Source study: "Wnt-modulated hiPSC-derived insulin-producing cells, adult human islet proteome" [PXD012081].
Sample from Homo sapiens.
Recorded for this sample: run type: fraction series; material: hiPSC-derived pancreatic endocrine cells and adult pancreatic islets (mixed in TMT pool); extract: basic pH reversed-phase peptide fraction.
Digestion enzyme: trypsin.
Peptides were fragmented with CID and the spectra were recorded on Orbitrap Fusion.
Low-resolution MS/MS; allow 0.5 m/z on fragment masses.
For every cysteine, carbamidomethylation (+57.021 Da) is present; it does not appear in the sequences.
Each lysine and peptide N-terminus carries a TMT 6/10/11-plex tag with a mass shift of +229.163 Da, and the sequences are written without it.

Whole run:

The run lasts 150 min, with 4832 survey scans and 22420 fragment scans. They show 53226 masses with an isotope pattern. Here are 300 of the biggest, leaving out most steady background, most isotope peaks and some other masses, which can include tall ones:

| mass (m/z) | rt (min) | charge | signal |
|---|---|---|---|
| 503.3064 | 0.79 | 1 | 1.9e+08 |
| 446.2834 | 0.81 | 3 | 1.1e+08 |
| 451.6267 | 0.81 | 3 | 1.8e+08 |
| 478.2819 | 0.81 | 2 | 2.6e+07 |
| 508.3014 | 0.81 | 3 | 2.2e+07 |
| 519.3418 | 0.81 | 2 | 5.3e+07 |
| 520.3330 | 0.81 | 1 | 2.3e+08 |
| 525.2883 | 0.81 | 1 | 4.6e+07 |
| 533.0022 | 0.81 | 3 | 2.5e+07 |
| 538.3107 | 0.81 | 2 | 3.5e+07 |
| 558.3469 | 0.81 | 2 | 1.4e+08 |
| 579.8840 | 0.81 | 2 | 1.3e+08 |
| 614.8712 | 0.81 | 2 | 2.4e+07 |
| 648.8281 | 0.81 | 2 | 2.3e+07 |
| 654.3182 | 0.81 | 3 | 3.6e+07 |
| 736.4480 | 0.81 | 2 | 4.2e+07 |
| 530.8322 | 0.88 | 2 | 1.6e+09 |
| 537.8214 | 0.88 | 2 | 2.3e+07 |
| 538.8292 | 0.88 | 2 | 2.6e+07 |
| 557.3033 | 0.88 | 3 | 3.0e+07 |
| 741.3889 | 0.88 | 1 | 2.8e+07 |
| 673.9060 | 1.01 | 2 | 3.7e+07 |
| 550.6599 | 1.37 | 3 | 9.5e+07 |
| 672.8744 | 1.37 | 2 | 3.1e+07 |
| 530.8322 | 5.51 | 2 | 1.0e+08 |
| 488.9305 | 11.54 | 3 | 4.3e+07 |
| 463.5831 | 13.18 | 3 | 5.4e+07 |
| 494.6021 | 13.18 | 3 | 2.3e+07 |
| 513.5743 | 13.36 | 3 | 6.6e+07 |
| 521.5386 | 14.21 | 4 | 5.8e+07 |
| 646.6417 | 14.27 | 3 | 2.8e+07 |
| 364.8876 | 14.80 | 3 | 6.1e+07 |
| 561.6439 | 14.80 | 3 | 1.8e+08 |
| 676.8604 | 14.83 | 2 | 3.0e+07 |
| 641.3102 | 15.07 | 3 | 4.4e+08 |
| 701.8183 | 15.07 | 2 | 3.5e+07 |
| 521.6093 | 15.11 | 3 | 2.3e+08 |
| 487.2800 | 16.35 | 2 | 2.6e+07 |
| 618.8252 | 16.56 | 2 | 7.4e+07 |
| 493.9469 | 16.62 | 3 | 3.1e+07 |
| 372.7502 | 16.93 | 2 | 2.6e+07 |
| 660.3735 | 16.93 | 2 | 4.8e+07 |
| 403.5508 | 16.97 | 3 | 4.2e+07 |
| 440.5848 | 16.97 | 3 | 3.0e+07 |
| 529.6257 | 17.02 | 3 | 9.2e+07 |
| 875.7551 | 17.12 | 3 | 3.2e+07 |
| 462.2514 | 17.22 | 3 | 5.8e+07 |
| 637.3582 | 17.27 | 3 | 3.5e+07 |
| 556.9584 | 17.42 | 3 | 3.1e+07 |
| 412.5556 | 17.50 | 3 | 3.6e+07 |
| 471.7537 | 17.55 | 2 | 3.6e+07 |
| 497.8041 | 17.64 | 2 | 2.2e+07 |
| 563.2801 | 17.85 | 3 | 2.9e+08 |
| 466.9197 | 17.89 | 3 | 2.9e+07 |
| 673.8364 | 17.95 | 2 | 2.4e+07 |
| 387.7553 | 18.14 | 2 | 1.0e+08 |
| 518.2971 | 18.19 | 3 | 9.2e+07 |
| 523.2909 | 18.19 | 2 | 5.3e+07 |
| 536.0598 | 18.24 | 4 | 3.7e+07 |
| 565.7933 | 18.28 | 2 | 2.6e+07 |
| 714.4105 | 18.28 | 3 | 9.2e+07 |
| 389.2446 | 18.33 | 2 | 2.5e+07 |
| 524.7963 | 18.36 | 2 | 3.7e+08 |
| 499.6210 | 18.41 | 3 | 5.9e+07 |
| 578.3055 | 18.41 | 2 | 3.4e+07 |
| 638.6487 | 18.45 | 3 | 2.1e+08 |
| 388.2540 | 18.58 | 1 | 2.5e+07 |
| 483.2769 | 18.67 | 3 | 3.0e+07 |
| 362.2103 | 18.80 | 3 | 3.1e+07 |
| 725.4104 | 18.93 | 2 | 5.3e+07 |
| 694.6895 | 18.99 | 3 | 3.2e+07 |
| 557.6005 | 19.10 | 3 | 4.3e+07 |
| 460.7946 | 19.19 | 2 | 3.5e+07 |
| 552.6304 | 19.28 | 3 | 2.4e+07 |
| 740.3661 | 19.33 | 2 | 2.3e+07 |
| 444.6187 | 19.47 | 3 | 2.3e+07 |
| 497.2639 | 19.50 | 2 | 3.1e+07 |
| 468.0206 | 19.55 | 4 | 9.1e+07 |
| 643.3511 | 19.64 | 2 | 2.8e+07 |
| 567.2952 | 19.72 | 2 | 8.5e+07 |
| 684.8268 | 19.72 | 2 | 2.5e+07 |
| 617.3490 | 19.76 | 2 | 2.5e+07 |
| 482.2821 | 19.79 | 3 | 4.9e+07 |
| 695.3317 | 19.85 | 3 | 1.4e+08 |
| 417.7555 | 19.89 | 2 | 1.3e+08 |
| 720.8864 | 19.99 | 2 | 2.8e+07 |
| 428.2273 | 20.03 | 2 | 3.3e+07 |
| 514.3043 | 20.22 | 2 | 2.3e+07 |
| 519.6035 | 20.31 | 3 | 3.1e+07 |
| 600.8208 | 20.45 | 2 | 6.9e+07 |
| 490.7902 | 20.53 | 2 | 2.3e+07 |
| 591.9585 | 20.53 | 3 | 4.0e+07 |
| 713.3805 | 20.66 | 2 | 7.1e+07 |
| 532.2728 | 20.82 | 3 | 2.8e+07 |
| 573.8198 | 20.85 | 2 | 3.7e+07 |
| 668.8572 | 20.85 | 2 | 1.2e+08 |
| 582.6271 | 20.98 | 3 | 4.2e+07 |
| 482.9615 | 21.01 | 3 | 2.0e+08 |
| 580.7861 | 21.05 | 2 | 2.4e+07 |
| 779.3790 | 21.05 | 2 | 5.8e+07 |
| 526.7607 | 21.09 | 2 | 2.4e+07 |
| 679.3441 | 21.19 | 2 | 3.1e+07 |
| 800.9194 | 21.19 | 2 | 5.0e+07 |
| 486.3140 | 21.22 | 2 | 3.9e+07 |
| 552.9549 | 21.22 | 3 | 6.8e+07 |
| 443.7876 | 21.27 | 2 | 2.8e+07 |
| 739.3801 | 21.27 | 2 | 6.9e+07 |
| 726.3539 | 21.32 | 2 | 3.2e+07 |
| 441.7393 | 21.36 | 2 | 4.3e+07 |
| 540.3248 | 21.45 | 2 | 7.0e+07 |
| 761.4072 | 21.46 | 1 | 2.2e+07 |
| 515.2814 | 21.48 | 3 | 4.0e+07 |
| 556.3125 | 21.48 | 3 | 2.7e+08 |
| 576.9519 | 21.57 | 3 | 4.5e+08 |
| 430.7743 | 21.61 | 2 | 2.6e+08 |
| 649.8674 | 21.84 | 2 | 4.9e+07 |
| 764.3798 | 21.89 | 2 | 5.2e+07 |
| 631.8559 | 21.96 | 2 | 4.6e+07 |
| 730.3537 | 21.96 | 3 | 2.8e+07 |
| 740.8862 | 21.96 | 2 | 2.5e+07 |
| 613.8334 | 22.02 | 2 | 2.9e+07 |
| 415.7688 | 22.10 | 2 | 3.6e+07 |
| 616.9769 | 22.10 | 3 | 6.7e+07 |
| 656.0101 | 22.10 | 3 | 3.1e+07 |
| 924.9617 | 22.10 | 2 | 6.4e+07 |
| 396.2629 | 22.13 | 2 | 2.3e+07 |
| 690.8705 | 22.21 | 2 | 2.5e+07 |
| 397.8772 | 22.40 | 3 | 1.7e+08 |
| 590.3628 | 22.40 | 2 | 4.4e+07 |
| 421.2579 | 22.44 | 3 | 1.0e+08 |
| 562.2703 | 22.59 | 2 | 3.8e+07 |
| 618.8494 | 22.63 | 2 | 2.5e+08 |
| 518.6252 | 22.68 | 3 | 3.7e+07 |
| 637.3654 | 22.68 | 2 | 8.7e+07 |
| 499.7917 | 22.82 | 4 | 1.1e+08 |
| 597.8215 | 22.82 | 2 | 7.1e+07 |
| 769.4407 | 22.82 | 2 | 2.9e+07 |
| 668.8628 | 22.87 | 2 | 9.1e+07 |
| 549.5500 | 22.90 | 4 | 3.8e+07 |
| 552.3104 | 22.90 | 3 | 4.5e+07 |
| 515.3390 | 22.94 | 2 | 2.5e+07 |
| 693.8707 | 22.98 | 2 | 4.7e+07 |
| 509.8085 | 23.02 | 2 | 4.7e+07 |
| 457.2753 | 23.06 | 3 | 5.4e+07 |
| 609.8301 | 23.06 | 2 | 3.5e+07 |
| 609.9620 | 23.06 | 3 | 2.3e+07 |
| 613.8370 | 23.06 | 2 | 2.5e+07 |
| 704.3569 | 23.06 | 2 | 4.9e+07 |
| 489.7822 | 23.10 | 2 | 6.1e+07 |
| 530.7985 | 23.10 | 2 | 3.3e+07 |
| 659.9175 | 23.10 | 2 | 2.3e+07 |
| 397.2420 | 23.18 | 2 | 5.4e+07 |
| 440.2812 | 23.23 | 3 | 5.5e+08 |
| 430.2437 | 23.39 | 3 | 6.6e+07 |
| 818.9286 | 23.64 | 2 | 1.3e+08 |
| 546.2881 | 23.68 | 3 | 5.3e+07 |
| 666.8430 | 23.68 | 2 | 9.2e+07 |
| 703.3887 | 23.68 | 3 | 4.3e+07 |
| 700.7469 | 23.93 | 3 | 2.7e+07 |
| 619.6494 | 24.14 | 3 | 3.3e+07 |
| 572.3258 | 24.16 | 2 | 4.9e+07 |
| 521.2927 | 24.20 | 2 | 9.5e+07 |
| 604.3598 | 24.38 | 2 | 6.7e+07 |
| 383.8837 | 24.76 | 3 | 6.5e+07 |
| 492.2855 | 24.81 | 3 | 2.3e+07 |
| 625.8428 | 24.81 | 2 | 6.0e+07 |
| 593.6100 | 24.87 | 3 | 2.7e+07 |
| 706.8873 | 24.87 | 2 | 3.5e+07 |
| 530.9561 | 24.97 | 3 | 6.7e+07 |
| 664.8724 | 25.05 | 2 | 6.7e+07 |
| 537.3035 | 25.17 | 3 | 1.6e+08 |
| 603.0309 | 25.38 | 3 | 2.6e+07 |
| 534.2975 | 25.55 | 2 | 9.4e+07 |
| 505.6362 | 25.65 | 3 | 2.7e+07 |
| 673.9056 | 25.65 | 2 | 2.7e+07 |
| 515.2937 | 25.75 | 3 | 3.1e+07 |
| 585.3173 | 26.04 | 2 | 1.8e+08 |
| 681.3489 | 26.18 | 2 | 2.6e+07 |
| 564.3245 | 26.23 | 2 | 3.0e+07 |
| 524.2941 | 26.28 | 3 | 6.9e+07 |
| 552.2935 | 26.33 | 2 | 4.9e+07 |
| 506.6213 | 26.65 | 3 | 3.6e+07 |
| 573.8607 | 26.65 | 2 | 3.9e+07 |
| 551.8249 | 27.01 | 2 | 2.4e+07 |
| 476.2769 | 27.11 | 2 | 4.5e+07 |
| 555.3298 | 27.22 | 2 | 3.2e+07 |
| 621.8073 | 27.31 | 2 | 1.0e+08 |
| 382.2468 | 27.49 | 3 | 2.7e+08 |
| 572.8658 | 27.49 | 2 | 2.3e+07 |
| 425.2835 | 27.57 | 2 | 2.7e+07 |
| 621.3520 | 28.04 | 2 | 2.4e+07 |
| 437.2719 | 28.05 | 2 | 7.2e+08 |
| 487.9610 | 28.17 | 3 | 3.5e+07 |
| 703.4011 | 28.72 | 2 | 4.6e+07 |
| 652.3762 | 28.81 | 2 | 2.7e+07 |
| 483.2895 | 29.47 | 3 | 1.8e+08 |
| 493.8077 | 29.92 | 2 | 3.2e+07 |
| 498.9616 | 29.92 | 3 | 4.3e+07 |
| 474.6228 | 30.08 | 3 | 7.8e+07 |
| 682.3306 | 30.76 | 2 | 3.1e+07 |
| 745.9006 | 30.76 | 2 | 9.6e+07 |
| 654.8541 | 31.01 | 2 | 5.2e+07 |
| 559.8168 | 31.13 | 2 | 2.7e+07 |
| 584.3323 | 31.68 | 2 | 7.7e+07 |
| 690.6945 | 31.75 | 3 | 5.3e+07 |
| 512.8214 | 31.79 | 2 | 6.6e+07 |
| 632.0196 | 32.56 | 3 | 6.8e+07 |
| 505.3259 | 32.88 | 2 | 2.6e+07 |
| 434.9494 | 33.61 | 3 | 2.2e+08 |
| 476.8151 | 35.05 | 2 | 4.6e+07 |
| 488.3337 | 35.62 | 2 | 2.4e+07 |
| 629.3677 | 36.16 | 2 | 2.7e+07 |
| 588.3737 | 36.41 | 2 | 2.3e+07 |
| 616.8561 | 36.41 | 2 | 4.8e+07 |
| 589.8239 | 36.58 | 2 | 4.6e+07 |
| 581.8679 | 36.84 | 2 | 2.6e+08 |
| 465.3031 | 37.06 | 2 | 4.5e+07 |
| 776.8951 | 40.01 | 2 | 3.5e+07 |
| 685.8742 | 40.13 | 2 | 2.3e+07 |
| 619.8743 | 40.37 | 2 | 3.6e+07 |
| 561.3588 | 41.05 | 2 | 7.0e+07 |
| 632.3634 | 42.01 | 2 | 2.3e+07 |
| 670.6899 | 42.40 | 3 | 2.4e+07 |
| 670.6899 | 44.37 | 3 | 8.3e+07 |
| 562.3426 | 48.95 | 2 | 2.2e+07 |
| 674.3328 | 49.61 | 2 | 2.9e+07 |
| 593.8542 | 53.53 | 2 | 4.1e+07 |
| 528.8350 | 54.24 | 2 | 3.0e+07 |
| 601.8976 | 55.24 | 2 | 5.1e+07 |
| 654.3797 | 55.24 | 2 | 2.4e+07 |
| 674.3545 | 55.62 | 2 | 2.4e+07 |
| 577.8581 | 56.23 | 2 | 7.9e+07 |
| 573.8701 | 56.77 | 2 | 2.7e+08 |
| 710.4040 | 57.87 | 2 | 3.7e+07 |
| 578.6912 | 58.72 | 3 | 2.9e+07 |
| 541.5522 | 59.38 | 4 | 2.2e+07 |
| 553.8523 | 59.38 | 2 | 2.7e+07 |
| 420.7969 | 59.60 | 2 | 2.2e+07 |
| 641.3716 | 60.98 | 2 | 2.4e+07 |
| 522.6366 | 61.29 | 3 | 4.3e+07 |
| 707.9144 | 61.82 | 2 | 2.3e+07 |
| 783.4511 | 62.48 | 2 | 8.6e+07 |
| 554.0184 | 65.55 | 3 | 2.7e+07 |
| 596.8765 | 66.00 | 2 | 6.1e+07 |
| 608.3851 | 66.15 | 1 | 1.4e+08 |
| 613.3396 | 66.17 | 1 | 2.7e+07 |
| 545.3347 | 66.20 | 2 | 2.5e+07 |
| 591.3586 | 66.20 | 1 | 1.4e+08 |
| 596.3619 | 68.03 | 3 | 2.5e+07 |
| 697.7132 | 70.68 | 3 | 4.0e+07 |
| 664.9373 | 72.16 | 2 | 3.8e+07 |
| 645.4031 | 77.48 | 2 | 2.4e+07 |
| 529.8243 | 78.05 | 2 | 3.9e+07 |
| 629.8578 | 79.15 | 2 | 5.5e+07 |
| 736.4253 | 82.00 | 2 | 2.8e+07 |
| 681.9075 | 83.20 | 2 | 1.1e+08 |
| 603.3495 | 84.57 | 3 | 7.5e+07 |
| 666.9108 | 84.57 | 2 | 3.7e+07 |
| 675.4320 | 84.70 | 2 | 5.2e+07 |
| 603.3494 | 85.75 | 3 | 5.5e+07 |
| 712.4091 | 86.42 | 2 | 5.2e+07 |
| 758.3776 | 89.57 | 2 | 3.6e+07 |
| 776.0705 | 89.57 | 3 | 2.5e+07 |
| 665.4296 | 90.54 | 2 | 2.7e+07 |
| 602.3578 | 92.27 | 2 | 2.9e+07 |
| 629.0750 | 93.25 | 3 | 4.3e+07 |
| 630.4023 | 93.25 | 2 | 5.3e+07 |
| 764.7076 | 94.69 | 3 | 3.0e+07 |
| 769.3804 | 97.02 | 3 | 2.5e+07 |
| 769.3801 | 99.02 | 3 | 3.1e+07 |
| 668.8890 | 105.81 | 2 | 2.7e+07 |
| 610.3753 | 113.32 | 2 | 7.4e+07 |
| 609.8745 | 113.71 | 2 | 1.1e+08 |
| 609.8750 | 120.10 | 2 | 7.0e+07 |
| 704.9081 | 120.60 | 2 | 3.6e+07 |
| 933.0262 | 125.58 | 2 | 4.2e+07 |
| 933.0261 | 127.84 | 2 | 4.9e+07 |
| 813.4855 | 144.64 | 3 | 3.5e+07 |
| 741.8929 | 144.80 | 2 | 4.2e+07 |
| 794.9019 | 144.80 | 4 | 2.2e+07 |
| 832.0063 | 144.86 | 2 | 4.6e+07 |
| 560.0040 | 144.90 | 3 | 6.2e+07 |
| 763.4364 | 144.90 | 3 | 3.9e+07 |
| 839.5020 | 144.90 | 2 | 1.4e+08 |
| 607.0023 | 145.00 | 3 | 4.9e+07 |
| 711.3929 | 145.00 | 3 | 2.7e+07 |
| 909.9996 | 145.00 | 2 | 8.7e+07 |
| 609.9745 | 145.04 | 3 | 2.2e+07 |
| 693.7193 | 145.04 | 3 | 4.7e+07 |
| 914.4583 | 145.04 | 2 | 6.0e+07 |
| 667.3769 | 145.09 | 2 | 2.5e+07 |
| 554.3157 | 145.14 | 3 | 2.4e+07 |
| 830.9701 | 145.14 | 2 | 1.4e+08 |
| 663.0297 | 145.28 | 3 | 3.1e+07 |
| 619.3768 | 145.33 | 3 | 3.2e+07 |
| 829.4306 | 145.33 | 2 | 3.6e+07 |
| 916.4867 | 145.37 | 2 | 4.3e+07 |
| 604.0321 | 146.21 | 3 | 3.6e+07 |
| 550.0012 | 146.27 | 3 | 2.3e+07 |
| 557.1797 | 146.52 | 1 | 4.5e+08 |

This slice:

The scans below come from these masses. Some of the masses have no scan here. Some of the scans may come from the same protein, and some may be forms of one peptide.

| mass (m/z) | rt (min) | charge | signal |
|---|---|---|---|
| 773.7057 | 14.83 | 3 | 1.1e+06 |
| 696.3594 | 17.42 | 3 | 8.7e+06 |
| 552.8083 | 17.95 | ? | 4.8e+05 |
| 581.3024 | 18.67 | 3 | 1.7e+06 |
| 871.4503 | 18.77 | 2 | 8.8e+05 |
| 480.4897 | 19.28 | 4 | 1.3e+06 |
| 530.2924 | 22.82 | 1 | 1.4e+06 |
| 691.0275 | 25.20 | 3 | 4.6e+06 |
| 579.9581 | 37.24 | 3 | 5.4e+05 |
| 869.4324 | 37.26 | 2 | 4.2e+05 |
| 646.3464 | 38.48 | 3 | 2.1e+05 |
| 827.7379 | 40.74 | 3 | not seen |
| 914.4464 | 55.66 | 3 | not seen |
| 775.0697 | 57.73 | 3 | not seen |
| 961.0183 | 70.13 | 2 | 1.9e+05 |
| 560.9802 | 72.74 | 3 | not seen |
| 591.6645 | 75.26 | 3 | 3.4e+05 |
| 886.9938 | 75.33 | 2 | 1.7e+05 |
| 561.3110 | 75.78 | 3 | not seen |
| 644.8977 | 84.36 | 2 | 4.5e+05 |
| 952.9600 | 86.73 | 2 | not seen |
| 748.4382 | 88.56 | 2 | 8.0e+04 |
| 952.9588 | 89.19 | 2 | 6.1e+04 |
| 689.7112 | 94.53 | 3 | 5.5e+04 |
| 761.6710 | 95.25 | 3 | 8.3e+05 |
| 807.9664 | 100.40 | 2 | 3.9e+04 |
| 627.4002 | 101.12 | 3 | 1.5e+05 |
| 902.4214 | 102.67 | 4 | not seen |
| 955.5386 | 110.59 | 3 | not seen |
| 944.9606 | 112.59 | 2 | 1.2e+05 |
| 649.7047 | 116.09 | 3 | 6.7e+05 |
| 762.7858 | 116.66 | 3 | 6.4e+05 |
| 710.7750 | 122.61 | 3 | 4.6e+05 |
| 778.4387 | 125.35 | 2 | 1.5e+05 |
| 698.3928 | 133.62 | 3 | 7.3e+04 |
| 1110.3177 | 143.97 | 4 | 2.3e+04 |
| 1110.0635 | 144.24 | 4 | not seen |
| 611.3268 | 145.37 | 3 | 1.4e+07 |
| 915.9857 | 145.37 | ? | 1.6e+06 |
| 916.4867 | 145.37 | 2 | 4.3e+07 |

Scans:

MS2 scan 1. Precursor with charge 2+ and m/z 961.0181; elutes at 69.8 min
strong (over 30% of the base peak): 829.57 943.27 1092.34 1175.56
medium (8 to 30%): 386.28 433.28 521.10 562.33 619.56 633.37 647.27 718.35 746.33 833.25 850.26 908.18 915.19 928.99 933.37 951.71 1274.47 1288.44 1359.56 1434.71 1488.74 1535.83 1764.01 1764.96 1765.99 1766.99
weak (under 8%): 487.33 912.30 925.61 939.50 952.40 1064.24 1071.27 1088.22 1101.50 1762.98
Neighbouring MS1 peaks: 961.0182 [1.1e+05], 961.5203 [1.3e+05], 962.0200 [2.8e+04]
First choice: GVTCVSQMPVAEGK
Probability correct: 0.99
Other contenders: none close
From: Mediator of RNA polymerase II transcription subunit 20 (MED20, Q9H944)
Annotated peaks:
mz,ion
386.28,b2
433.28,y2
487.33,b3
562.33,y3
633.37,y4
647.27,b4
718.35,a5
746.33,b5
829.57,y6
833.25,b6
933.37,a7
943.27,b7-H2O or y7-NH3
951.71,prec-H2O²⁺
1092.34,b8
1175.56,y9
1274.47,y10
1288.44,b10
1359.56,b11
1434.71,y11
1488.74,b12
1535.83,y12

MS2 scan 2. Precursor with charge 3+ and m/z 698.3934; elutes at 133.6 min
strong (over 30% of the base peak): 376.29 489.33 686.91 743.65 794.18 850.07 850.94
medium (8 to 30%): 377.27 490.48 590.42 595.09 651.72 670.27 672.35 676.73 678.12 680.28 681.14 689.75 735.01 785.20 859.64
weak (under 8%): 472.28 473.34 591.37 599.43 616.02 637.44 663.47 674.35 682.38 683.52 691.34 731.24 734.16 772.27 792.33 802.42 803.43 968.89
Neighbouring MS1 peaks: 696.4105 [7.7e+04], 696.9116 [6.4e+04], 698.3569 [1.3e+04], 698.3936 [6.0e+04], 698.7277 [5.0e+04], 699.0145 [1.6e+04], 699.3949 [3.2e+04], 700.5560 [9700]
First choice: EEVLTEEELTTTLK
Probability correct: 0.90
Other contenders: none close
From: N-lysine methyltransferase SETD6 (SETD6, Q8TBK2)
Annotated peaks:
mz,ion
376.29,y1
377.27,y1 M+1
472.28,y2-NH3
489.33,y2
490.48,y2 M+1
590.42,y3
591.37,y3 M+1
595.09,b8²⁺
651.72,b9²⁺
672.35,a4
674.35,y4-NH3
691.34,y4
743.65,b11-H2O²⁺
792.33,y5
794.18,b12-H2O²⁺
859.64,b13²⁺

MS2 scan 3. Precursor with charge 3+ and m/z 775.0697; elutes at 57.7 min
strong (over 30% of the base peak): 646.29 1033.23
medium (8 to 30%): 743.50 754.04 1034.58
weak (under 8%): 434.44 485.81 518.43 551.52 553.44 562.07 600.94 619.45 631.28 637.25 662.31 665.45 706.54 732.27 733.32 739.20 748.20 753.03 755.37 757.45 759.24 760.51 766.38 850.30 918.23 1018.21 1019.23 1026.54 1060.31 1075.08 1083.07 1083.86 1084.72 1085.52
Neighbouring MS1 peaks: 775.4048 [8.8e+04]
First choice: SGASSLWDPASPAPTSGPRPR
Probability correct: 0.90
Other contenders: none close
From: PHD finger protein 1 (PHF1, O43189)
Annotated peaks:
mz,ion
518.43,y10²⁺
562.07,y11²⁺
646.29,y13²⁺
732.27,b6
733.32,b6 M+1
1033.23,b8

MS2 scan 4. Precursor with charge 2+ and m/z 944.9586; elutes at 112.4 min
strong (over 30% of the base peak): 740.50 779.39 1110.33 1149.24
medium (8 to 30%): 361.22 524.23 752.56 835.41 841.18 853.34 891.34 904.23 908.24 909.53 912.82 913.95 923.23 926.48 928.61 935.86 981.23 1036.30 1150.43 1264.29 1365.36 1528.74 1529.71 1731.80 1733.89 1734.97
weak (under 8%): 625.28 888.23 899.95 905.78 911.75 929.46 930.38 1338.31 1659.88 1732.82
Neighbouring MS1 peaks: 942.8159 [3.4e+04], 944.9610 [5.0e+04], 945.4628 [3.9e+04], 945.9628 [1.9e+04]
First choice: MYTDIQEPMFSAAR
Probability correct: 0.99
Other contenders: none close
From: Ubiquilin-4 (UBQLN4, Q9NRR5)
Annotated peaks:
mz,ion
361.22,b1
524.23,b2
625.28,b3
740.50,b4
779.39,y7
835.41,b5-H2O
853.34,b5
891.34,y8-NH3
908.24,y8
935.86,prec-H2O²⁺
981.23,b6
1036.30,y9
1110.33,b7
1149.24,y10
1150.43,y10 M+1
1264.29,y11
1338.31,b9
1365.36,y12
1528.74,y13
1529.71,y13 M+1

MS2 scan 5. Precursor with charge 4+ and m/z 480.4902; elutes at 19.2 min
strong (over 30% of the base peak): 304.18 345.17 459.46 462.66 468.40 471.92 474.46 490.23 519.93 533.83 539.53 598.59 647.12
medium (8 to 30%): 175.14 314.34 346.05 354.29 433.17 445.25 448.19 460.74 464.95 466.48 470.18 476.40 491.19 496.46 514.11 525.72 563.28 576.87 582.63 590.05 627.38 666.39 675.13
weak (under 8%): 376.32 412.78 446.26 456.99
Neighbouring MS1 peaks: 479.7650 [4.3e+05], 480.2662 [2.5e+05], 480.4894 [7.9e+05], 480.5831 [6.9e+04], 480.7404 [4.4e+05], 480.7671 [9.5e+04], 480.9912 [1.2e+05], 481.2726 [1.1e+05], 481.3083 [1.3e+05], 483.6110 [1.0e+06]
First choice: DEPPRAPWNHGEER
Probability correct: 0.99
Other contenders: none close
From: YLP motif-containing protein 1 (YLPM1, P49750)
Annotated peaks:
mz,ion
175.14,y1
304.18,y2
314.34,y5²⁺
345.17,b1
412.78,b5²⁺
433.17,y3
448.19,b6²⁺
490.23,y4
491.19,y4 M+1
582.63,b13³⁺
590.05,b8²⁺
627.38,y5
647.12,b9²⁺
675.13,y11²⁺

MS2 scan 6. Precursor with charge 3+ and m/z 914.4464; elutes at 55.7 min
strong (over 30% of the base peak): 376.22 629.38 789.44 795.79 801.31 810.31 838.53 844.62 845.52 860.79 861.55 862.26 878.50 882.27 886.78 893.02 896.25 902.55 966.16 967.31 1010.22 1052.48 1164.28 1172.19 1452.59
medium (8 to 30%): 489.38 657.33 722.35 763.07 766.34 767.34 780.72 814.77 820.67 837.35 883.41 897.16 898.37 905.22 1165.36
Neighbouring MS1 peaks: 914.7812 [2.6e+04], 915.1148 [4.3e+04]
First choice: MSEHYWTPQSNVSNETSTGK
Probability correct: 0.90
Other contenders: none close
From: Ubiquitin carboxyl-terminal hydrolase 24 (USP24, Q9UPU5)
Annotated peaks:
mz,ion
376.22,y1
722.35,y5
780.72,y13-H2O²⁺ or y13-NH3²⁺
789.44,y13²⁺
795.79,b11²⁺
1010.22,b15²⁺
1052.48,y8

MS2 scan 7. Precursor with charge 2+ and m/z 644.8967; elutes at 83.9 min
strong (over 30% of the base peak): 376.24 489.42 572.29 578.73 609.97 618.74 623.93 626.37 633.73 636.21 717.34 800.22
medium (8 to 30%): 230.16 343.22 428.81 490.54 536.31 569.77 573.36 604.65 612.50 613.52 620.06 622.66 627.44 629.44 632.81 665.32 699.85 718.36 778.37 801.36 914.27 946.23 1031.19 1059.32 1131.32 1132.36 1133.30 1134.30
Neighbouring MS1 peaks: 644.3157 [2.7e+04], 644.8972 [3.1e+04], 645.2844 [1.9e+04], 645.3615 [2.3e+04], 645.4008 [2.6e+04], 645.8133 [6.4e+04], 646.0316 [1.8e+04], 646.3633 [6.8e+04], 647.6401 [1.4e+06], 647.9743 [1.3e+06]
First choice: INDLDLK
Probability correct: 0.95
Other contenders: none close
From: Kinesin-like protein KIF1B (KIF1B, O60333)
Annotated peaks:
mz,ion
343.22,b1
376.24,y1
489.42,y2
490.54,y2 M+1
572.29,b3
573.36,b3 M+1
636.21,prec-H2O²⁺
717.34,y4
718.36,y4 M+1
800.22,b5
801.36,b5 M+1

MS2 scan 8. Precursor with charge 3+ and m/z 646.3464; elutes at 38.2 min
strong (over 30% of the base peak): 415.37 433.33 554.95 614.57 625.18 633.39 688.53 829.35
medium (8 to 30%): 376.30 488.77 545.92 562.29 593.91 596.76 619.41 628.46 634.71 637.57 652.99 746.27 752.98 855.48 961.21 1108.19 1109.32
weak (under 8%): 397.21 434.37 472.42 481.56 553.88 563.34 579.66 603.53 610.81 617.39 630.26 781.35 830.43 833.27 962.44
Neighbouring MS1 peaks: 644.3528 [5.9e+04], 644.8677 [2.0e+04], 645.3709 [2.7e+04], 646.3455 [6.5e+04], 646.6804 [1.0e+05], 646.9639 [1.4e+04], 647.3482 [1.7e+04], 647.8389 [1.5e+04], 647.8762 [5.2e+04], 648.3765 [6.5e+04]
Compared with scan 1, this peptide measures about 16.00 Da heavier. The peaks in common include that scan's b5, b6, y2, y3, y4 and y6.
First choice: GVTCVSQM(+15.99)PVAEGK
Probability correct: 0.99
Other contenders: none close
From: Mediator of RNA polymerase II transcription subunit 20 (MED20, Q9H944)
Annotated peaks:
mz,ion
376.30,y1
415.37,y6²⁺ or y2-H2O
433.33,y2
434.37,y2 M+1
488.77,y7²⁺
545.92,b8-H2O²⁺
554.95,b8²⁺
562.29,y3
563.34,y3 M+1
596.76,y9²⁺
603.53,b9²⁺
633.39,y4
652.99,b10²⁺
688.53,b11²⁺
746.27,b5
752.98,b12²⁺
781.35,b13²⁺
829.35,y6
830.43,y6 M+1
833.27,b6
961.21,b7

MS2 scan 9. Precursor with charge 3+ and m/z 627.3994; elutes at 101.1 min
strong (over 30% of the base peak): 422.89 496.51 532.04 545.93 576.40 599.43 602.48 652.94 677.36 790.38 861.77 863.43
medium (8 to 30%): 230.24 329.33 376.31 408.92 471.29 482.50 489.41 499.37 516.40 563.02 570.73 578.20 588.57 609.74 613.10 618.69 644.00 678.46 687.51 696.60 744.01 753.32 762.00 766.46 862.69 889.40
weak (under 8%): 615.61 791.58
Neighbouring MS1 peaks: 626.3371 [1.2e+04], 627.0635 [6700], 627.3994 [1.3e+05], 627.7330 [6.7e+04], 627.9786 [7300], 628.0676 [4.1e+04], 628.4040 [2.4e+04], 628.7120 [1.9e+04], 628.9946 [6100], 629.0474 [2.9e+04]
First choice: QKEFVITSLK
Probability correct: 0.99
Other contenders: none close
From: Endoplasmic reticulum transmembrane helix translocase (ATP13A1, Q9HD20)
Annotated peaks:
mz,ion
376.31,y1
422.89,b3²⁺
471.29,y2-H2O
489.41,y2
496.51,b4²⁺
545.93,b5²⁺
576.40,y3
602.48,b6²⁺
644.00,b7-H2O²⁺
652.94,b7²⁺
677.36,y4
678.46,y4 M+1
687.51,a2 or b8-H2O²⁺
696.60,b8²⁺
744.01,b9-H2O²⁺
762.00,y9²⁺

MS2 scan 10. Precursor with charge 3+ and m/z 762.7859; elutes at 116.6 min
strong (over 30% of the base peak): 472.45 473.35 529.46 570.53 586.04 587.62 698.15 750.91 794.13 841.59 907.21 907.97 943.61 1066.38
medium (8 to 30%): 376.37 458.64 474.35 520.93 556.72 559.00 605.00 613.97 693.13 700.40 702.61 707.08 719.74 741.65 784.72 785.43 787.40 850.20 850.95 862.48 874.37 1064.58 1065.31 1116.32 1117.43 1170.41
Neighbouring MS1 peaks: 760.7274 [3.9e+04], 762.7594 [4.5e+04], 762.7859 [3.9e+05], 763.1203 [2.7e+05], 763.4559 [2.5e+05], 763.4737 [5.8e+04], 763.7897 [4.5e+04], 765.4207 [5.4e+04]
First choice: KNLEPVSWSSLNPK
Probability correct: 0.99
Other contenders: none close
From: Ephrin-B1 (EFNB1, P98172)
Annotated peaks:
mz,ion
376.37,y1
472.45,b4²⁺
473.35,y2
474.35,y2 M+1
520.93,b5²⁺
570.53,b6²⁺
587.62,y3 or b1
605.00,b7-H2O²⁺
613.97,b7²⁺
698.15,b8-H2O²⁺
700.40,y4
707.08,b8²⁺
741.65,b9-H2O²⁺
750.91,b9²⁺
787.40,y5
794.13,b10²⁺
841.59,b11-H2O²⁺ or y13-H2O²⁺
850.95,y13²⁺ or b11²⁺
874.37,y6
907.97,b12²⁺
943.61,b4

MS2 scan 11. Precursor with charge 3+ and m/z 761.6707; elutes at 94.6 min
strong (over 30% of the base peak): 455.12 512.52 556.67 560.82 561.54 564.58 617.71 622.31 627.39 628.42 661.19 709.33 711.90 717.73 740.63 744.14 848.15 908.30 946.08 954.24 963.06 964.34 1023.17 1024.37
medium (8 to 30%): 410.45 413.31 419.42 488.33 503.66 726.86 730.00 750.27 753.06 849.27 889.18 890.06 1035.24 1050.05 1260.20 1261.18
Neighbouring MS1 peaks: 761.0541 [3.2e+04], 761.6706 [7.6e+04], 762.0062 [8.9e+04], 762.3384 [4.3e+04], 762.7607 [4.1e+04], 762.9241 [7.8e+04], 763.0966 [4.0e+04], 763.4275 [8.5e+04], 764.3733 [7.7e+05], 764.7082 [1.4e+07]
First choice: SFSASQADPLSDPDQMNED
Probability correct: 0.90
Other contenders: none close
From: Pro-glucagon (GCG, P01275)
Annotated peaks:
mz,ion
419.42,b6²⁺
560.82,b9²⁺
617.71,b10²⁺
622.31,b4
661.19,b11²⁺
709.33,b5 or b12-H2O²⁺
848.15,y7
849.27,y7 M+1
908.30,b7
954.24,b16²⁺
963.06,y8
1023.17,b8
1050.05,y9
1260.20,y11
1261.18,y11 M+1

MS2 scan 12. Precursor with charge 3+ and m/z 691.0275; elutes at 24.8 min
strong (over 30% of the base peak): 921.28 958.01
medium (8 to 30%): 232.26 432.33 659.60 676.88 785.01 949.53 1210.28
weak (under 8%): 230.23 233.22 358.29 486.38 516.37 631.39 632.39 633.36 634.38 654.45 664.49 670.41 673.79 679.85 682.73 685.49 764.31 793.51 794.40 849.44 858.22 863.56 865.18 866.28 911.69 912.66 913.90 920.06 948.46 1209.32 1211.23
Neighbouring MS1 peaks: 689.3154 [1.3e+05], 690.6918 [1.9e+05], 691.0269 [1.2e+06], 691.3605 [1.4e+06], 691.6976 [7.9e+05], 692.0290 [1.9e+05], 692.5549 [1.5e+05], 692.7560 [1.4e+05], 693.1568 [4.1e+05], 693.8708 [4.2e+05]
First choice: QQFMTTQDASKDGR
Probability correct: 0.90
Other contenders: none close
From: Secretagogin (SCGN, O76038)
Annotated peaks:
mz,ion
232.26,y2
358.29,b1
486.38,b2
633.36,b3
634.38,b3 M+1
654.45,y10²⁺
764.31,b4
793.51,y12²⁺
948.46,b6-H2O

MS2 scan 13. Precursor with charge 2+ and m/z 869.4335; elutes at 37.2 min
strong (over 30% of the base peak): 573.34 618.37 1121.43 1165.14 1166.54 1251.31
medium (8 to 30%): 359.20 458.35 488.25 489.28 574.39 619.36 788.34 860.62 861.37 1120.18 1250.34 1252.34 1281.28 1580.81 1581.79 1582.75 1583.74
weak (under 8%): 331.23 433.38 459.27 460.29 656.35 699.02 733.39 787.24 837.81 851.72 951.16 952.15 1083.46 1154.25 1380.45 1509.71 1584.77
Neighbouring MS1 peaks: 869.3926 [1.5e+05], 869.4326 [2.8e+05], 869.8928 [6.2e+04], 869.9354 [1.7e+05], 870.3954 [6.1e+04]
First choice: EEPAMSMDANGK
Probability correct: 0.99
Other contenders: none close
From: Coatomer subunit beta' (COPB2, P35606)
Annotated peaks:
mz,ion
331.23,a1
359.20,b1
433.38,y2
460.29,a2
488.25,b2
489.28,b2 M+1
618.37,y4
619.36,y4 M+1
656.35,b4
733.39,y5
787.24,b5
860.62,prec-H2O²⁺
861.37,prec-NH3²⁺

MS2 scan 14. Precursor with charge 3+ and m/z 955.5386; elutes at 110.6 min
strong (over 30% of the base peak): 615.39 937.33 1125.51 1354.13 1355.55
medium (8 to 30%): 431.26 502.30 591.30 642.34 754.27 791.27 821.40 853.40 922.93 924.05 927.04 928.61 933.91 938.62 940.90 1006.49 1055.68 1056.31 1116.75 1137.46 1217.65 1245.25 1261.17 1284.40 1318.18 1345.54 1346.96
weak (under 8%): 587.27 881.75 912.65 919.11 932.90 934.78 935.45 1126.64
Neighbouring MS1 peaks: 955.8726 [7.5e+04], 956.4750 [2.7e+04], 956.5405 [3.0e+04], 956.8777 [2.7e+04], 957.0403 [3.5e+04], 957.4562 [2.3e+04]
First choice: NSAIPSELNEKQELVYTNK
Probability correct: 0.99
Other contenders: none close
From: Optineurin (OPTN, Q96CV9)
Annotated peaks:
mz,ion
431.26,b2
502.30,b3
587.27,a4
591.30,y3
615.39,b4
754.27,y4
791.27,y9²⁺
821.40,b11²⁺
853.40,y5
912.65,y11²⁺
928.61,b7
1006.49,b14²⁺
1056.31,b15²⁺
1116.75,y15-H2O²⁺
1125.51,y15²⁺
1137.46,b16²⁺ or b9-H2O
1217.65,y17²⁺
1245.25,b18²⁺
1261.17,y18²⁺

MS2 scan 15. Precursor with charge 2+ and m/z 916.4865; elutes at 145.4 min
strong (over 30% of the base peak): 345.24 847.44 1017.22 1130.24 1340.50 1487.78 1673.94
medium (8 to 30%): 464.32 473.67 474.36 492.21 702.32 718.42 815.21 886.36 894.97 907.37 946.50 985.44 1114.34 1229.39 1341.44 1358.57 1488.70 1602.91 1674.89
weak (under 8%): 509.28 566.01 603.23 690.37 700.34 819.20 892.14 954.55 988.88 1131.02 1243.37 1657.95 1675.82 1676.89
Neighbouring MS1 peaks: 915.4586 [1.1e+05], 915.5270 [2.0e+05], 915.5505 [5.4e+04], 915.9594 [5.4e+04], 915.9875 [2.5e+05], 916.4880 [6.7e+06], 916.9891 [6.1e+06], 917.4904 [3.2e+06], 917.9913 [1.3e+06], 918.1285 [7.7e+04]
First choice: DFPEEVAIVEELGR
Probability correct: 0.99
Other contenders: none close
From: Pro-glucagon (GCG, P01275)
Annotated peaks:
mz,ion
345.24,y3 or b1
464.32,a2
474.36,y4
492.21,b2
603.23,y5
690.37,a4
700.34,b4-H2O
702.32,y6
718.42,b4
815.21,y7
819.20,a5
847.44,b5
886.36,y8
907.37,prec-H2O²⁺
946.50,b6
985.44,y9
1017.22,b7
1114.34,y10
1229.39,b9
1243.37,y11
1340.50,y12
1341.44,y12 M+1
1358.57,b10
1487.78,y13
1488.70,y13 M+1
1657.95,b13

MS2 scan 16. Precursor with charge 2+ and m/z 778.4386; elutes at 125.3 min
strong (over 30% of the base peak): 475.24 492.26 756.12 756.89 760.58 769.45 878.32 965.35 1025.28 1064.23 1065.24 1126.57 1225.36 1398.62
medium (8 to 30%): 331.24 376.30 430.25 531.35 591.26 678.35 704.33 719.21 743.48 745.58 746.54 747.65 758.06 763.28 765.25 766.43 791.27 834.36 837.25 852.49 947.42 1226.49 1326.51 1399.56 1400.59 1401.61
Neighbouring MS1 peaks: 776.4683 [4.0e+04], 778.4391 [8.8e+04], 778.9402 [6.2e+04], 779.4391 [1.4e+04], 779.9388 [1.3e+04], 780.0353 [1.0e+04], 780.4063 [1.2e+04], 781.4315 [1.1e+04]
First choice: TVTFSSLVPGYR
Probability correct: 0.99
Other contenders: none close
From: 1-phosphatidylinositol 4,5-bisphosphate phosphodiesterase eta-1 (PLCH1, Q4KWH8)
Annotated peaks:
mz,ion
331.24,b1
430.25,b2
475.24,y4-NH3
492.26,y4
531.35,b3
591.26,y5
678.35,b4
704.33,y6
765.25,b5
769.45,prec-H2O²⁺
791.27,y7
834.36,b6-H2O
852.49,b6
878.32,y8
947.42,b7-H2O
965.35,b7
1025.28,y9
1126.57,y10
1225.36,y11
1226.49,y11 M+1

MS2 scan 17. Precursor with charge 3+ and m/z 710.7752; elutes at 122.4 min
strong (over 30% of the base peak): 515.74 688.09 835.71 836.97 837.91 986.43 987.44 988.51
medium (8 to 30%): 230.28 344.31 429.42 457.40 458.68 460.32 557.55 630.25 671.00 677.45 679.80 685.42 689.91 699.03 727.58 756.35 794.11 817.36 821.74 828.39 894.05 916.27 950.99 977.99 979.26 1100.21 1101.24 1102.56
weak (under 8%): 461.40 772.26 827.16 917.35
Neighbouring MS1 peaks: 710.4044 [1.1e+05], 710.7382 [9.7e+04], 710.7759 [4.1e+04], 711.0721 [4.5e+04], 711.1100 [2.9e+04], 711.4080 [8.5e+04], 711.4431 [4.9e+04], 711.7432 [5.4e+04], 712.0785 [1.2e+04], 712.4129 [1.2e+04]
First choice: NLSPDKINLSTLK
Probability correct: 0.99
Other contenders: none close
From: Bridge-like lipid transfer protein family member 3A (BLTP3A, Q6BDS2) (or a close relative)
Annotated peaks:
mz,ion
344.31,b1
429.42,a2
457.40,b2
557.55,b6²⁺
671.00,b8²⁺
677.45,y4
688.09,y8²⁺
727.58,b9²⁺
756.35,b5
794.11,y10²⁺
821.74,b11²⁺
894.05,y12²⁺

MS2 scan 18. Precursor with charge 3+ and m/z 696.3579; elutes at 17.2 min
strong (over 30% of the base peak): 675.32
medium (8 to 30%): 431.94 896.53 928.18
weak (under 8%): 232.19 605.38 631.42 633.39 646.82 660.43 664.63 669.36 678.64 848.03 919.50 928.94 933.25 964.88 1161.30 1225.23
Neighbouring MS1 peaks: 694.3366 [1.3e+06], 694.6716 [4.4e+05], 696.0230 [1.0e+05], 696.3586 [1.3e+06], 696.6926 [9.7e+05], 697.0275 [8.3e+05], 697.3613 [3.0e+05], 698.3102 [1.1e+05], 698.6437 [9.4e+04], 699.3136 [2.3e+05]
First choice: QQFM(+15.99)TTQDASKDGR
Probability correct: 0.60
Other contenders: none close
From: Secretagogin (SCGN, O76038), if the peptide is right
Annotated peaks:
mz,ion
232.19,y2
431.94,y6²⁺
633.39,b3
928.18,b12²⁺

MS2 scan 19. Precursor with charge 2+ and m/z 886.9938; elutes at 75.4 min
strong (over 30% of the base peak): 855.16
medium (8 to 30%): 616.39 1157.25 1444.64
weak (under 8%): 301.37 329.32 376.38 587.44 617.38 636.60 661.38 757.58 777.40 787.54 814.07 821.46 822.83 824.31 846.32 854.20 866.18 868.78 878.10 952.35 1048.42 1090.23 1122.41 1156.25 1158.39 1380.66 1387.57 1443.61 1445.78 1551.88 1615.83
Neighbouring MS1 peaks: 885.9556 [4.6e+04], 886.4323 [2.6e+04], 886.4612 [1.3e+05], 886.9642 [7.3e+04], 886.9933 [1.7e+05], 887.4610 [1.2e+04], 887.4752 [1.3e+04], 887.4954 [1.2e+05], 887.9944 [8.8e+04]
First choice: VGFQYQGIM(+15.99)QK
Probability correct: 0.90
Other contenders: none close
From: YLP motif-containing protein 1 (YLPM1, P49750)
Annotated peaks:
mz,ion
329.32,b1
878.10,prec-H2O²⁺
1444.64,y10
1445.78,y10 M+1

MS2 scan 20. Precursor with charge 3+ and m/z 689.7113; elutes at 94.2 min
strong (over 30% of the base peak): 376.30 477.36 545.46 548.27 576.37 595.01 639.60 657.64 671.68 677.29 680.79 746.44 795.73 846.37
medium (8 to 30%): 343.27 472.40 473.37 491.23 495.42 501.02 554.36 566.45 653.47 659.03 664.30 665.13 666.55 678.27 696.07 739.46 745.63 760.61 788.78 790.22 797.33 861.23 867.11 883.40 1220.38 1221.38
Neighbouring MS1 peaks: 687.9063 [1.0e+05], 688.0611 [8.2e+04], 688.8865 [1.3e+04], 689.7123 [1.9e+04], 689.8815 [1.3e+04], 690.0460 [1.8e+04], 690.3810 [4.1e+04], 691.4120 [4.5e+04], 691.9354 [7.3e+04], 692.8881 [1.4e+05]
First choice: LPPGAVAGQSVAIEGGVCR
Probability correct: 0.90
Other contenders: none close
From: Threonine aspartase 1 (TASP1, Q9H6P5)
Annotated peaks:
mz,ion
343.27,b1
491.23,y4
545.46,b10-H2O²⁺
548.27,y5
554.36,b10²⁺
576.37,b4-H2O
595.01,b11-H2O²⁺
639.60,b12²⁺
665.13,b5
677.29,y6
696.07,b13²⁺
746.44,b6-H2O
760.61,b14²⁺
788.78,b15²⁺
790.22,y7
861.23,y8
867.11,b17²⁺

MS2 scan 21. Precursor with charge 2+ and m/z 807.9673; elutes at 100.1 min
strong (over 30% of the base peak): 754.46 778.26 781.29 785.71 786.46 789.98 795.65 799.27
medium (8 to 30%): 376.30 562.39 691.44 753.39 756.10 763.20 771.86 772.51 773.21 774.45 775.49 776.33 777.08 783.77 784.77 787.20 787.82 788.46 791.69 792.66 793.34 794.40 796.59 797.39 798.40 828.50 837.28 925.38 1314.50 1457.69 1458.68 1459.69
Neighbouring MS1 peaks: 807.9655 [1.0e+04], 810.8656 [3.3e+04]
First choice: AFNQFSTLTK
Probability correct: 0.90
Other contenders: none close
From: Zinc finger protein 43 (ZNF43, P17038)
Annotated peaks:
mz,ion
376.30,y1
562.39,b3
691.44,y4
778.26,y5
799.27,prec-H2O²⁺
837.28,b5
925.38,y6
1314.50,y9

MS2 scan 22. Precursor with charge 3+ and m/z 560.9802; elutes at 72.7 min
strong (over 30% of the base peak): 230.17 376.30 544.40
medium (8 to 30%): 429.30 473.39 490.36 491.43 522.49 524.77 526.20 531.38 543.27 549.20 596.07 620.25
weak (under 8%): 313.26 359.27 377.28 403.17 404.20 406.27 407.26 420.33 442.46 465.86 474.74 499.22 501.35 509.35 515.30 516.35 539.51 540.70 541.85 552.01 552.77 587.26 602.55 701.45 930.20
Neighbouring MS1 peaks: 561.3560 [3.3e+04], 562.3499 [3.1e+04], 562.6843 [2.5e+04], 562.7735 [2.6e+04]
First choice: VISTACSLEDK
Probability correct: 0.99
Other contenders: none close
From: Quinone oxidoreductase-like protein 1 (CRYZL1, O95825)
Annotated peaks:
mz,ion
359.27,y1-NH3
376.30,y1
377.28,y1 M+1
442.46,b2
465.86,b7-H2O²⁺
473.39,y2-H2O
474.74,b7²⁺
491.43,y2
501.35,a3
522.49,b8-H2O²⁺
526.20,y7²⁺
531.38,b8²⁺
596.07,b9²⁺
620.25,y3 or y9²⁺
701.45,b5

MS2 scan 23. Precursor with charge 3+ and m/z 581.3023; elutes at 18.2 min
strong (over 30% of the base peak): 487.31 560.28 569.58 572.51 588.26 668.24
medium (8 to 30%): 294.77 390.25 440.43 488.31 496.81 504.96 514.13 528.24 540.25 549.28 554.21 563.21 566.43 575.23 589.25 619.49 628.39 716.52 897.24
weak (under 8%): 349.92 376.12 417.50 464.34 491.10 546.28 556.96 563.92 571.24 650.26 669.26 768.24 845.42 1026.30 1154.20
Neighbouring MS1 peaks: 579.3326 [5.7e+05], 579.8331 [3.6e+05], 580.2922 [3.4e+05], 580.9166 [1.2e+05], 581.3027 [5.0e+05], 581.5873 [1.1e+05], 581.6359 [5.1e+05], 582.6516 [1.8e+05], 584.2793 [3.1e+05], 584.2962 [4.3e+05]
First choice: SGLPPSEEQPTSQR
Probability correct: 0.99
Other contenders: none close
From: Endoplasmic reticulum transmembrane helix translocase (ATP13A1, Q9HD20)
Annotated peaks:
mz,ion
294.77,y5²⁺
390.25,y3
440.43,b7-H2O²⁺
487.31,b3
488.31,b3 M+1
504.96,b8-H2O²⁺
514.13,b8²⁺
566.43,b4-H2O
575.23,prec-H2O³⁺
588.26,y5
589.25,y5 M+1
619.49,y11-H2O²⁺
628.39,y11²⁺
716.52,y6
845.42,y7

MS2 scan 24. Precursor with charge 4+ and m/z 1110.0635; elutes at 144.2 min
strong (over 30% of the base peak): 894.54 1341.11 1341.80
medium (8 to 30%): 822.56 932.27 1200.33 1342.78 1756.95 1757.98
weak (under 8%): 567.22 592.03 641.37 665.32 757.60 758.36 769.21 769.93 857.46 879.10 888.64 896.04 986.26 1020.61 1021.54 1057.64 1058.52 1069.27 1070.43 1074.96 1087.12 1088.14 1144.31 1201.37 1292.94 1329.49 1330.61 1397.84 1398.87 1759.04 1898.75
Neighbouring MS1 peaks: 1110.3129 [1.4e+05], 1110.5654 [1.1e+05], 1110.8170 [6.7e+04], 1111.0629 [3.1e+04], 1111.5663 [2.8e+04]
First choice: VGAN(+0.98)GEVETLEQGELPPQEDPSWQKDPDYQPPAK
Probability correct: 0.80
Other contenders: none close
From: Transcriptional repressor CTCF (CTCF, P49711), if the peptide is right
Annotated peaks:
mz,ion
641.37,y4
758.36,b6
769.21,y5
822.56,b14²⁺
857.46,b7
894.54,y19³⁺
932.27,y6 or y20³⁺
986.26,b8
1069.27,b9-H2O
1144.31,y8
1200.33,b10
1329.49,b11
1330.61,b11 M+1
1341.11,y19²⁺
1397.84,y20²⁺
1756.95,b15
1757.98,b15 M+1
1898.75,b30²⁺

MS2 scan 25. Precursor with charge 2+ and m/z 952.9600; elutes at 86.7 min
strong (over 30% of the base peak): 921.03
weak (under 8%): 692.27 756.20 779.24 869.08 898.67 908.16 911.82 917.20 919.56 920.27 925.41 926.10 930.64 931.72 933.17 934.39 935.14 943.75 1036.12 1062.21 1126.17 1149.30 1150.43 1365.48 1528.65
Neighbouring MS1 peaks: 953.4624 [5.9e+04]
Compared with scan 4, this peptide measures about 16.00 Da heavier. Shared peaks include scan 4's y7 and y10. Shifted by that mass: that scan's b4 to 756.20, b7 to 1126.17.
First choice: M(+15.99)YTDIQEPMFSAAR
Probability correct: 0.90
Other contenders: none close
From: Ubiquilin-4 (UBQLN4, Q9NRR5)
Annotated peaks:
mz,ion
756.20,b4
779.24,y7
1126.17,b7
1149.30,y10
1150.43,y10 M+1

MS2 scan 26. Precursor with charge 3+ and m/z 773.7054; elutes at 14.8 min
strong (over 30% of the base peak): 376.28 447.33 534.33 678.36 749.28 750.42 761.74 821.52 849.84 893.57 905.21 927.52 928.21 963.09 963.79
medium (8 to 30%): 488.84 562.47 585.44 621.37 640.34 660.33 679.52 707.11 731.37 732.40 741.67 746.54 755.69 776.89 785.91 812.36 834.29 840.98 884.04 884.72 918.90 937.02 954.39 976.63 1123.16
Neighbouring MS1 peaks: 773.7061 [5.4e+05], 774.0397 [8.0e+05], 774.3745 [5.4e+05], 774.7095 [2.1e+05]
First choice: TAEDSTAAM(+15.99)SSDSAAGSSAK
Probability correct: 0.99
Other contenders: none close
From: RNA-binding protein 47 (RBM47, A0AV96)
Annotated peaks:
mz,ion
376.28,y1
447.33,y2
488.84,b8²⁺
534.33,y3
562.47,b9²⁺
621.37,y4
640.34,b11-H2O²⁺
660.33,y5-H2O
678.36,y5
679.52,y5 M+1
707.11,b12²⁺
731.37,y6-H2O
749.28,y6
776.89,b14-H2O²⁺
785.91,b14²⁺
812.36,b15-H2O²⁺
821.52,b15²⁺
834.29,b6
840.98,b16-H2O²⁺
849.84,b16²⁺
893.57,b17²⁺
937.02,b18²⁺

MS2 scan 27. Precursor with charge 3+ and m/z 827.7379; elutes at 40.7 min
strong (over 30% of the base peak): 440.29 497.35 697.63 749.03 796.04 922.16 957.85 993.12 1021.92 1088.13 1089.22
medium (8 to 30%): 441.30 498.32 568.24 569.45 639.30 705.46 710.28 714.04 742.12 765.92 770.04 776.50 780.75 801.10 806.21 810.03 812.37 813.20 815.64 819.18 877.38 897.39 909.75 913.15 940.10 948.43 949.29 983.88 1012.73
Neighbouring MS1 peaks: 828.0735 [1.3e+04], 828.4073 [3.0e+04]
First choice: GPGGASNCGTPQLDTEAAAGPPAR
Probability correct: 0.99
Other contenders: none close
From: Transcription factor GATA-6 (GATA6, Q92908)
Annotated peaks:
mz,ion
440.29,y4
497.35,y5
568.24,y6
639.30,y7
697.63,y14²⁺
710.28,y8
714.04,b13²⁺
776.50,y16²⁺
877.38,b16-H2O²⁺
922.16,b17²⁺
957.85,b18²⁺
993.12,b19²⁺
1021.92,b20²⁺

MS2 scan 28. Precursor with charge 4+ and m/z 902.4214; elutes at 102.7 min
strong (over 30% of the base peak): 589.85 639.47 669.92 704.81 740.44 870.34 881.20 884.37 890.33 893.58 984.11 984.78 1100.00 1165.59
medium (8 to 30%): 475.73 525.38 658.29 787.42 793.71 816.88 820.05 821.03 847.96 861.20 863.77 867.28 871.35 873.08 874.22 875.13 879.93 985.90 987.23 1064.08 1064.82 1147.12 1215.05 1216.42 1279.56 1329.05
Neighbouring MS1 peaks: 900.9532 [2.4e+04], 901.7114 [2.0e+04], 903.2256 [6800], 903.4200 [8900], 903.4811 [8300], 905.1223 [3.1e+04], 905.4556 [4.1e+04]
First choice: CPYHYVEVMACPSGCLN(+0.98)GGGQLQAPDRPSR
Probability correct: 0.80
Other contenders: none close
From: Cytosolic iron-sulfur assembly component 3 (CIAO3, Q9H6Q4), if the peptide is right
Annotated peaks:
mz,ion
475.73,b5²⁺
525.38,b6²⁺
589.85,b7²⁺
639.47,b8²⁺
669.92,y13²⁺
704.81,b9²⁺
740.44,b10²⁺
787.42,b4
863.77,y16²⁺
984.78,y19²⁺
1064.82,y20²⁺
1100.00,y21²⁺
1165.59,y22²⁺
1215.05,y23²⁺
1279.56,y24²⁺
1329.05,y25²⁺

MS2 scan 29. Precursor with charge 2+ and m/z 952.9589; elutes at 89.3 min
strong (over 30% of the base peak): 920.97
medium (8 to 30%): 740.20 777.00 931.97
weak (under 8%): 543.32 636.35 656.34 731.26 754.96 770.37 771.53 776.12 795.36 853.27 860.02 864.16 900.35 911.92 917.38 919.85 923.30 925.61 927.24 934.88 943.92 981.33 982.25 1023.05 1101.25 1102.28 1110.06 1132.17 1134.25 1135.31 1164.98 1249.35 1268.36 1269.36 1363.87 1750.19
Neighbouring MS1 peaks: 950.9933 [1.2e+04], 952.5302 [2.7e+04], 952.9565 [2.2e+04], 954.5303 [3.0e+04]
Relative to scan 4, this peptide measures about 16.00 Da heavier. Recurring here: scan 4's b4, b5 and b6. Shifted by that mass: that scan's y7 to 795.36.
First choice: MYTDIQEPM(+15.99)FSAAR
Probability correct: 0.90
Other contenders: none close
From: Ubiquilin-4 (UBQLN4, Q9NRR5)
Annotated peaks:
mz,ion
740.20,b4
777.00,y7-H2O
795.36,y7
853.27,b5
943.92,prec-H2O²⁺
981.33,b6

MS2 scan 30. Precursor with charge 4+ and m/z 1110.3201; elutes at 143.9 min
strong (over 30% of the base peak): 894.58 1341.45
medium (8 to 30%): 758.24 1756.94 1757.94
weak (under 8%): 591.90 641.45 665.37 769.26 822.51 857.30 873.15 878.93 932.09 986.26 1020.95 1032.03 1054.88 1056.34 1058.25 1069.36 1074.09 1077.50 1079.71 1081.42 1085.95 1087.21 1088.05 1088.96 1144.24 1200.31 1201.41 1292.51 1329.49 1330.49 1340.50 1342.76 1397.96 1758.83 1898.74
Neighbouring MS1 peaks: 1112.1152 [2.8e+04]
First choice: VGAN(+0.98)GEVETLEQGELPPQEDPSWQKDPDYQPPAK selected as M+1
Probability correct: 0.90
Other contenders: none close
From: Transcriptional repressor CTCF (CTCF, P49711)
Annotated peaks:
mz,ion
641.45,y4
758.24,b6
769.26,y5
857.30,b7
894.58,y19³⁺
986.26,b8
1069.36,b9-H2O
1087.21,b9
1200.31,b10
1292.51,y18²⁺
1329.49,b11
1330.49,b11 M+1
1341.45,y19²⁺
1756.94,b15
1757.94,b15 M+1
1898.74,b30²⁺

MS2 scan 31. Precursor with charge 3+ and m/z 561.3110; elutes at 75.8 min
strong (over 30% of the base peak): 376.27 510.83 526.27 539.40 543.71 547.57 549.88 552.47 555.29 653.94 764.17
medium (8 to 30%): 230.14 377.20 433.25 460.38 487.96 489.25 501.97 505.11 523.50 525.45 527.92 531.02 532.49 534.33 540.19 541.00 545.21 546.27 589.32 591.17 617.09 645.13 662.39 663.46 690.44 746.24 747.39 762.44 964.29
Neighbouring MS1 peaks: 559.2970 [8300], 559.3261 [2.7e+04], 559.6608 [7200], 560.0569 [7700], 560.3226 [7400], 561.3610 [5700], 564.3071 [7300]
First choice: YNALDLTN(+0.98)NGK
Probability correct: 0.65
Other contenders: YNALDLTNN(+0.98)GK (0.30)
The doubt is over which residue is modified.
From: Apolipoprotein B-100 (APOB, P04114)
Annotated peaks (top candidate):
mz,ion
376.27,y1
377.20,y1 M+1
433.25,y2
460.38,b6²⁺
489.25,b2-H2O
501.97,b7-H2O²⁺
510.83,b7²⁺
547.57,y3
555.29,prec-H2O³⁺
653.94,b10²⁺
662.39,y4

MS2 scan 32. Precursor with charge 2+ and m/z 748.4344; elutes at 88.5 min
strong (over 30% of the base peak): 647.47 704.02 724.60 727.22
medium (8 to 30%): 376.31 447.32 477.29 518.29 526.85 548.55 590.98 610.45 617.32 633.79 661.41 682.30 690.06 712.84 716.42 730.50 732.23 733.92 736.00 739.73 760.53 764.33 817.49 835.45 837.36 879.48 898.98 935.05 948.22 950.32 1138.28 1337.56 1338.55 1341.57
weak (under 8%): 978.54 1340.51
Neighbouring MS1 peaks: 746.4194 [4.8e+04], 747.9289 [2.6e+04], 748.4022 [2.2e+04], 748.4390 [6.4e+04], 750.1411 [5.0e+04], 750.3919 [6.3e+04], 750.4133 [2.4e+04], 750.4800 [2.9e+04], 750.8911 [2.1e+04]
First choice: QCVFAIATK
Probability correct: 0.90
Other contenders: none close
From: PHD finger protein 1 (PHF1, O43189)
Annotated peaks:
mz,ion
376.31,y1
477.29,y2
518.29,b2
548.55,y3
617.32,b3
661.41,y4
739.73,prec-H2O²⁺
764.33,b4
817.49,b5-H2O
835.45,b5
879.48,y6
978.54,y7

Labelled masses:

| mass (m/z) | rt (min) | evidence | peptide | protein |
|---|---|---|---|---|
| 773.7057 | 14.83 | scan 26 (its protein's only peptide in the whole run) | TAEDSTAAM(+15.99)SSDSAAGSSAK | RBM47 (rests on one peptide) |
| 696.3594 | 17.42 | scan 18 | QQFM(+15.99)TTQDASKDGR (uncertain) | SCGN, if the peptide is right |
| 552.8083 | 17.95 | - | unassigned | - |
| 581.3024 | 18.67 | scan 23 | SGLPPSEEQPTSQR | ATP13A1 |
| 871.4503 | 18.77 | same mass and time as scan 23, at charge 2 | SGLPPSEEQPTSQR | ATP13A1 |
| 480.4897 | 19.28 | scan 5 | DEPPRAPWNHGEER | YLPM1 |
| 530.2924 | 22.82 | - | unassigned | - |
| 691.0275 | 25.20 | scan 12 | QQFMTTQDASKDGR | SCGN |
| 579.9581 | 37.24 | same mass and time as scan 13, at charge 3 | EEPAMSMDANGK | COPB2 |
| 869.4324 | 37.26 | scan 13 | EEPAMSMDANGK | COPB2 |
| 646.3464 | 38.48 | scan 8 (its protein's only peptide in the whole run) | GVTCVSQM(+15.99)PVAEGK | MED20 (rests on one peptide) |
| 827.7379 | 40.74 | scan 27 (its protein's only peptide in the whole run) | GPGGASNCGTPQLDTEAAAGPPAR | GATA6 (rests on one peptide) |
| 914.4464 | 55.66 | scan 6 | MSEHYWTPQSNVSNETSTGK | USP24 |
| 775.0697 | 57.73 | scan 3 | SGASSLWDPASPAPTSGPRPR | PHF1 |
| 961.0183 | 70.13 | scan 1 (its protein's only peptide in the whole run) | GVTCVSQMPVAEGK | MED20 (rests on one peptide) |
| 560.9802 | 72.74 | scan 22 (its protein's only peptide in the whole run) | VISTACSLEDK | CRYZL1 (rests on one peptide) |
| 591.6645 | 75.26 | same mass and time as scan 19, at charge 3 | VGFQYQGIM(+15.99)QK | YLPM1 |
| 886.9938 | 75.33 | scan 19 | VGFQYQGIM(+15.99)QK | YLPM1 |
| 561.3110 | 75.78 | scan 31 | YNALDLTN(+0.98)NGK (site uncertain) | APOB |
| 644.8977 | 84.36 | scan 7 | INDLDLK | KIF1B |
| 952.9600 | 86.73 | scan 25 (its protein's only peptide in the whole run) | M(+15.99)YTDIQEPMFSAAR | UBQLN4 (rests on one peptide) |
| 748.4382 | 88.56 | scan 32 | QCVFAIATK | PHF1 |
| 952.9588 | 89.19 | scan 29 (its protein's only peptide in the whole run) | MYTDIQEPM(+15.99)FSAAR | UBQLN4 (rests on one peptide) |
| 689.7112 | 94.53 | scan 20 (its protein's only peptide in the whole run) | LPPGAVAGQSVAIEGGVCR | TASP1 (rests on one peptide) |
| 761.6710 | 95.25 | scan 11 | SFSASQADPLSDPDQMNED | GCG |
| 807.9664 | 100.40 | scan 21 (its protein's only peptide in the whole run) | AFNQFSTLTK | ZNF43 (rests on one peptide) |
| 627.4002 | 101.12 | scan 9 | QKEFVITSLK | ATP13A1 |
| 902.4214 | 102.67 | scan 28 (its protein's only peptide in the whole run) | CPYHYVEVMACPSGCLN(+0.98)GGGQLQAPDRPSR (uncertain) | CIAO3, if the peptide is right (rests on one peptide) |
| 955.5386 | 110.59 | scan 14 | NSAIPSELNEKQELVYTNK | OPTN |
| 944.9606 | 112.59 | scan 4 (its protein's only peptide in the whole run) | MYTDIQEPMFSAAR | UBQLN4 (rests on one peptide) |
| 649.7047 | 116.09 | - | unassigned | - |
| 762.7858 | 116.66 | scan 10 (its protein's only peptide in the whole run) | KNLEPVSWSSLNPK | EFNB1 (rests on one peptide) |
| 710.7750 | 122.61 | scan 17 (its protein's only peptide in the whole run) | NLSPDKINLSTLK | BLTP3A (or a close relative) (rests on one peptide) |
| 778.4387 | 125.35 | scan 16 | TVTFSSLVPGYR | PLCH1 |
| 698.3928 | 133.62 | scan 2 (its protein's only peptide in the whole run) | EEVLTEEELTTTLK | SETD6 (rests on one peptide) |
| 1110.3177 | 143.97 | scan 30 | VGAN(+0.98)GEVETLEQGELPPQEDPSWQKDPDYQPPAK selected as M+1 | CTCF |
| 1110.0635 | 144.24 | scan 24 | VGAN(+0.98)GEVETLEQGELPPQEDPSWQKDPDYQPPAK (uncertain) | CTCF, if the peptide is right |
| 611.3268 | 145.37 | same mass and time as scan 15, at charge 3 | DFPEEVAIVEELGR | GCG |
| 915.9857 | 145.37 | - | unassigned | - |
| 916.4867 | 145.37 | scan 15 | DFPEEVAIVEELGR | GCG |

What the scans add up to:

- Scans 3 and 32: 2 peptides of PHD finger protein 1 (PHF1, O43189). These scans cover residues 10-30 and 138-146 of its 567 residues.
- Scans 5 and 19: 2 peptides of YLP motif-containing protein 1 (YLPM1, P49750). These scans cover residues 398-408 and 1186-1199 of its 2146 residues.
- Scans 9 and 23: 2 peptides of Endoplasmic reticulum transmembrane helix translocase (ATP13A1, Q9HD20). These scans cover residues 844-853 and 918-931 of its 1204 residues.
- Scans 11 and 15: 2 peptides of Pro-glucagon (GCG, P01275). These scans cover residues 32-50 and 131-144 of its 180 residues.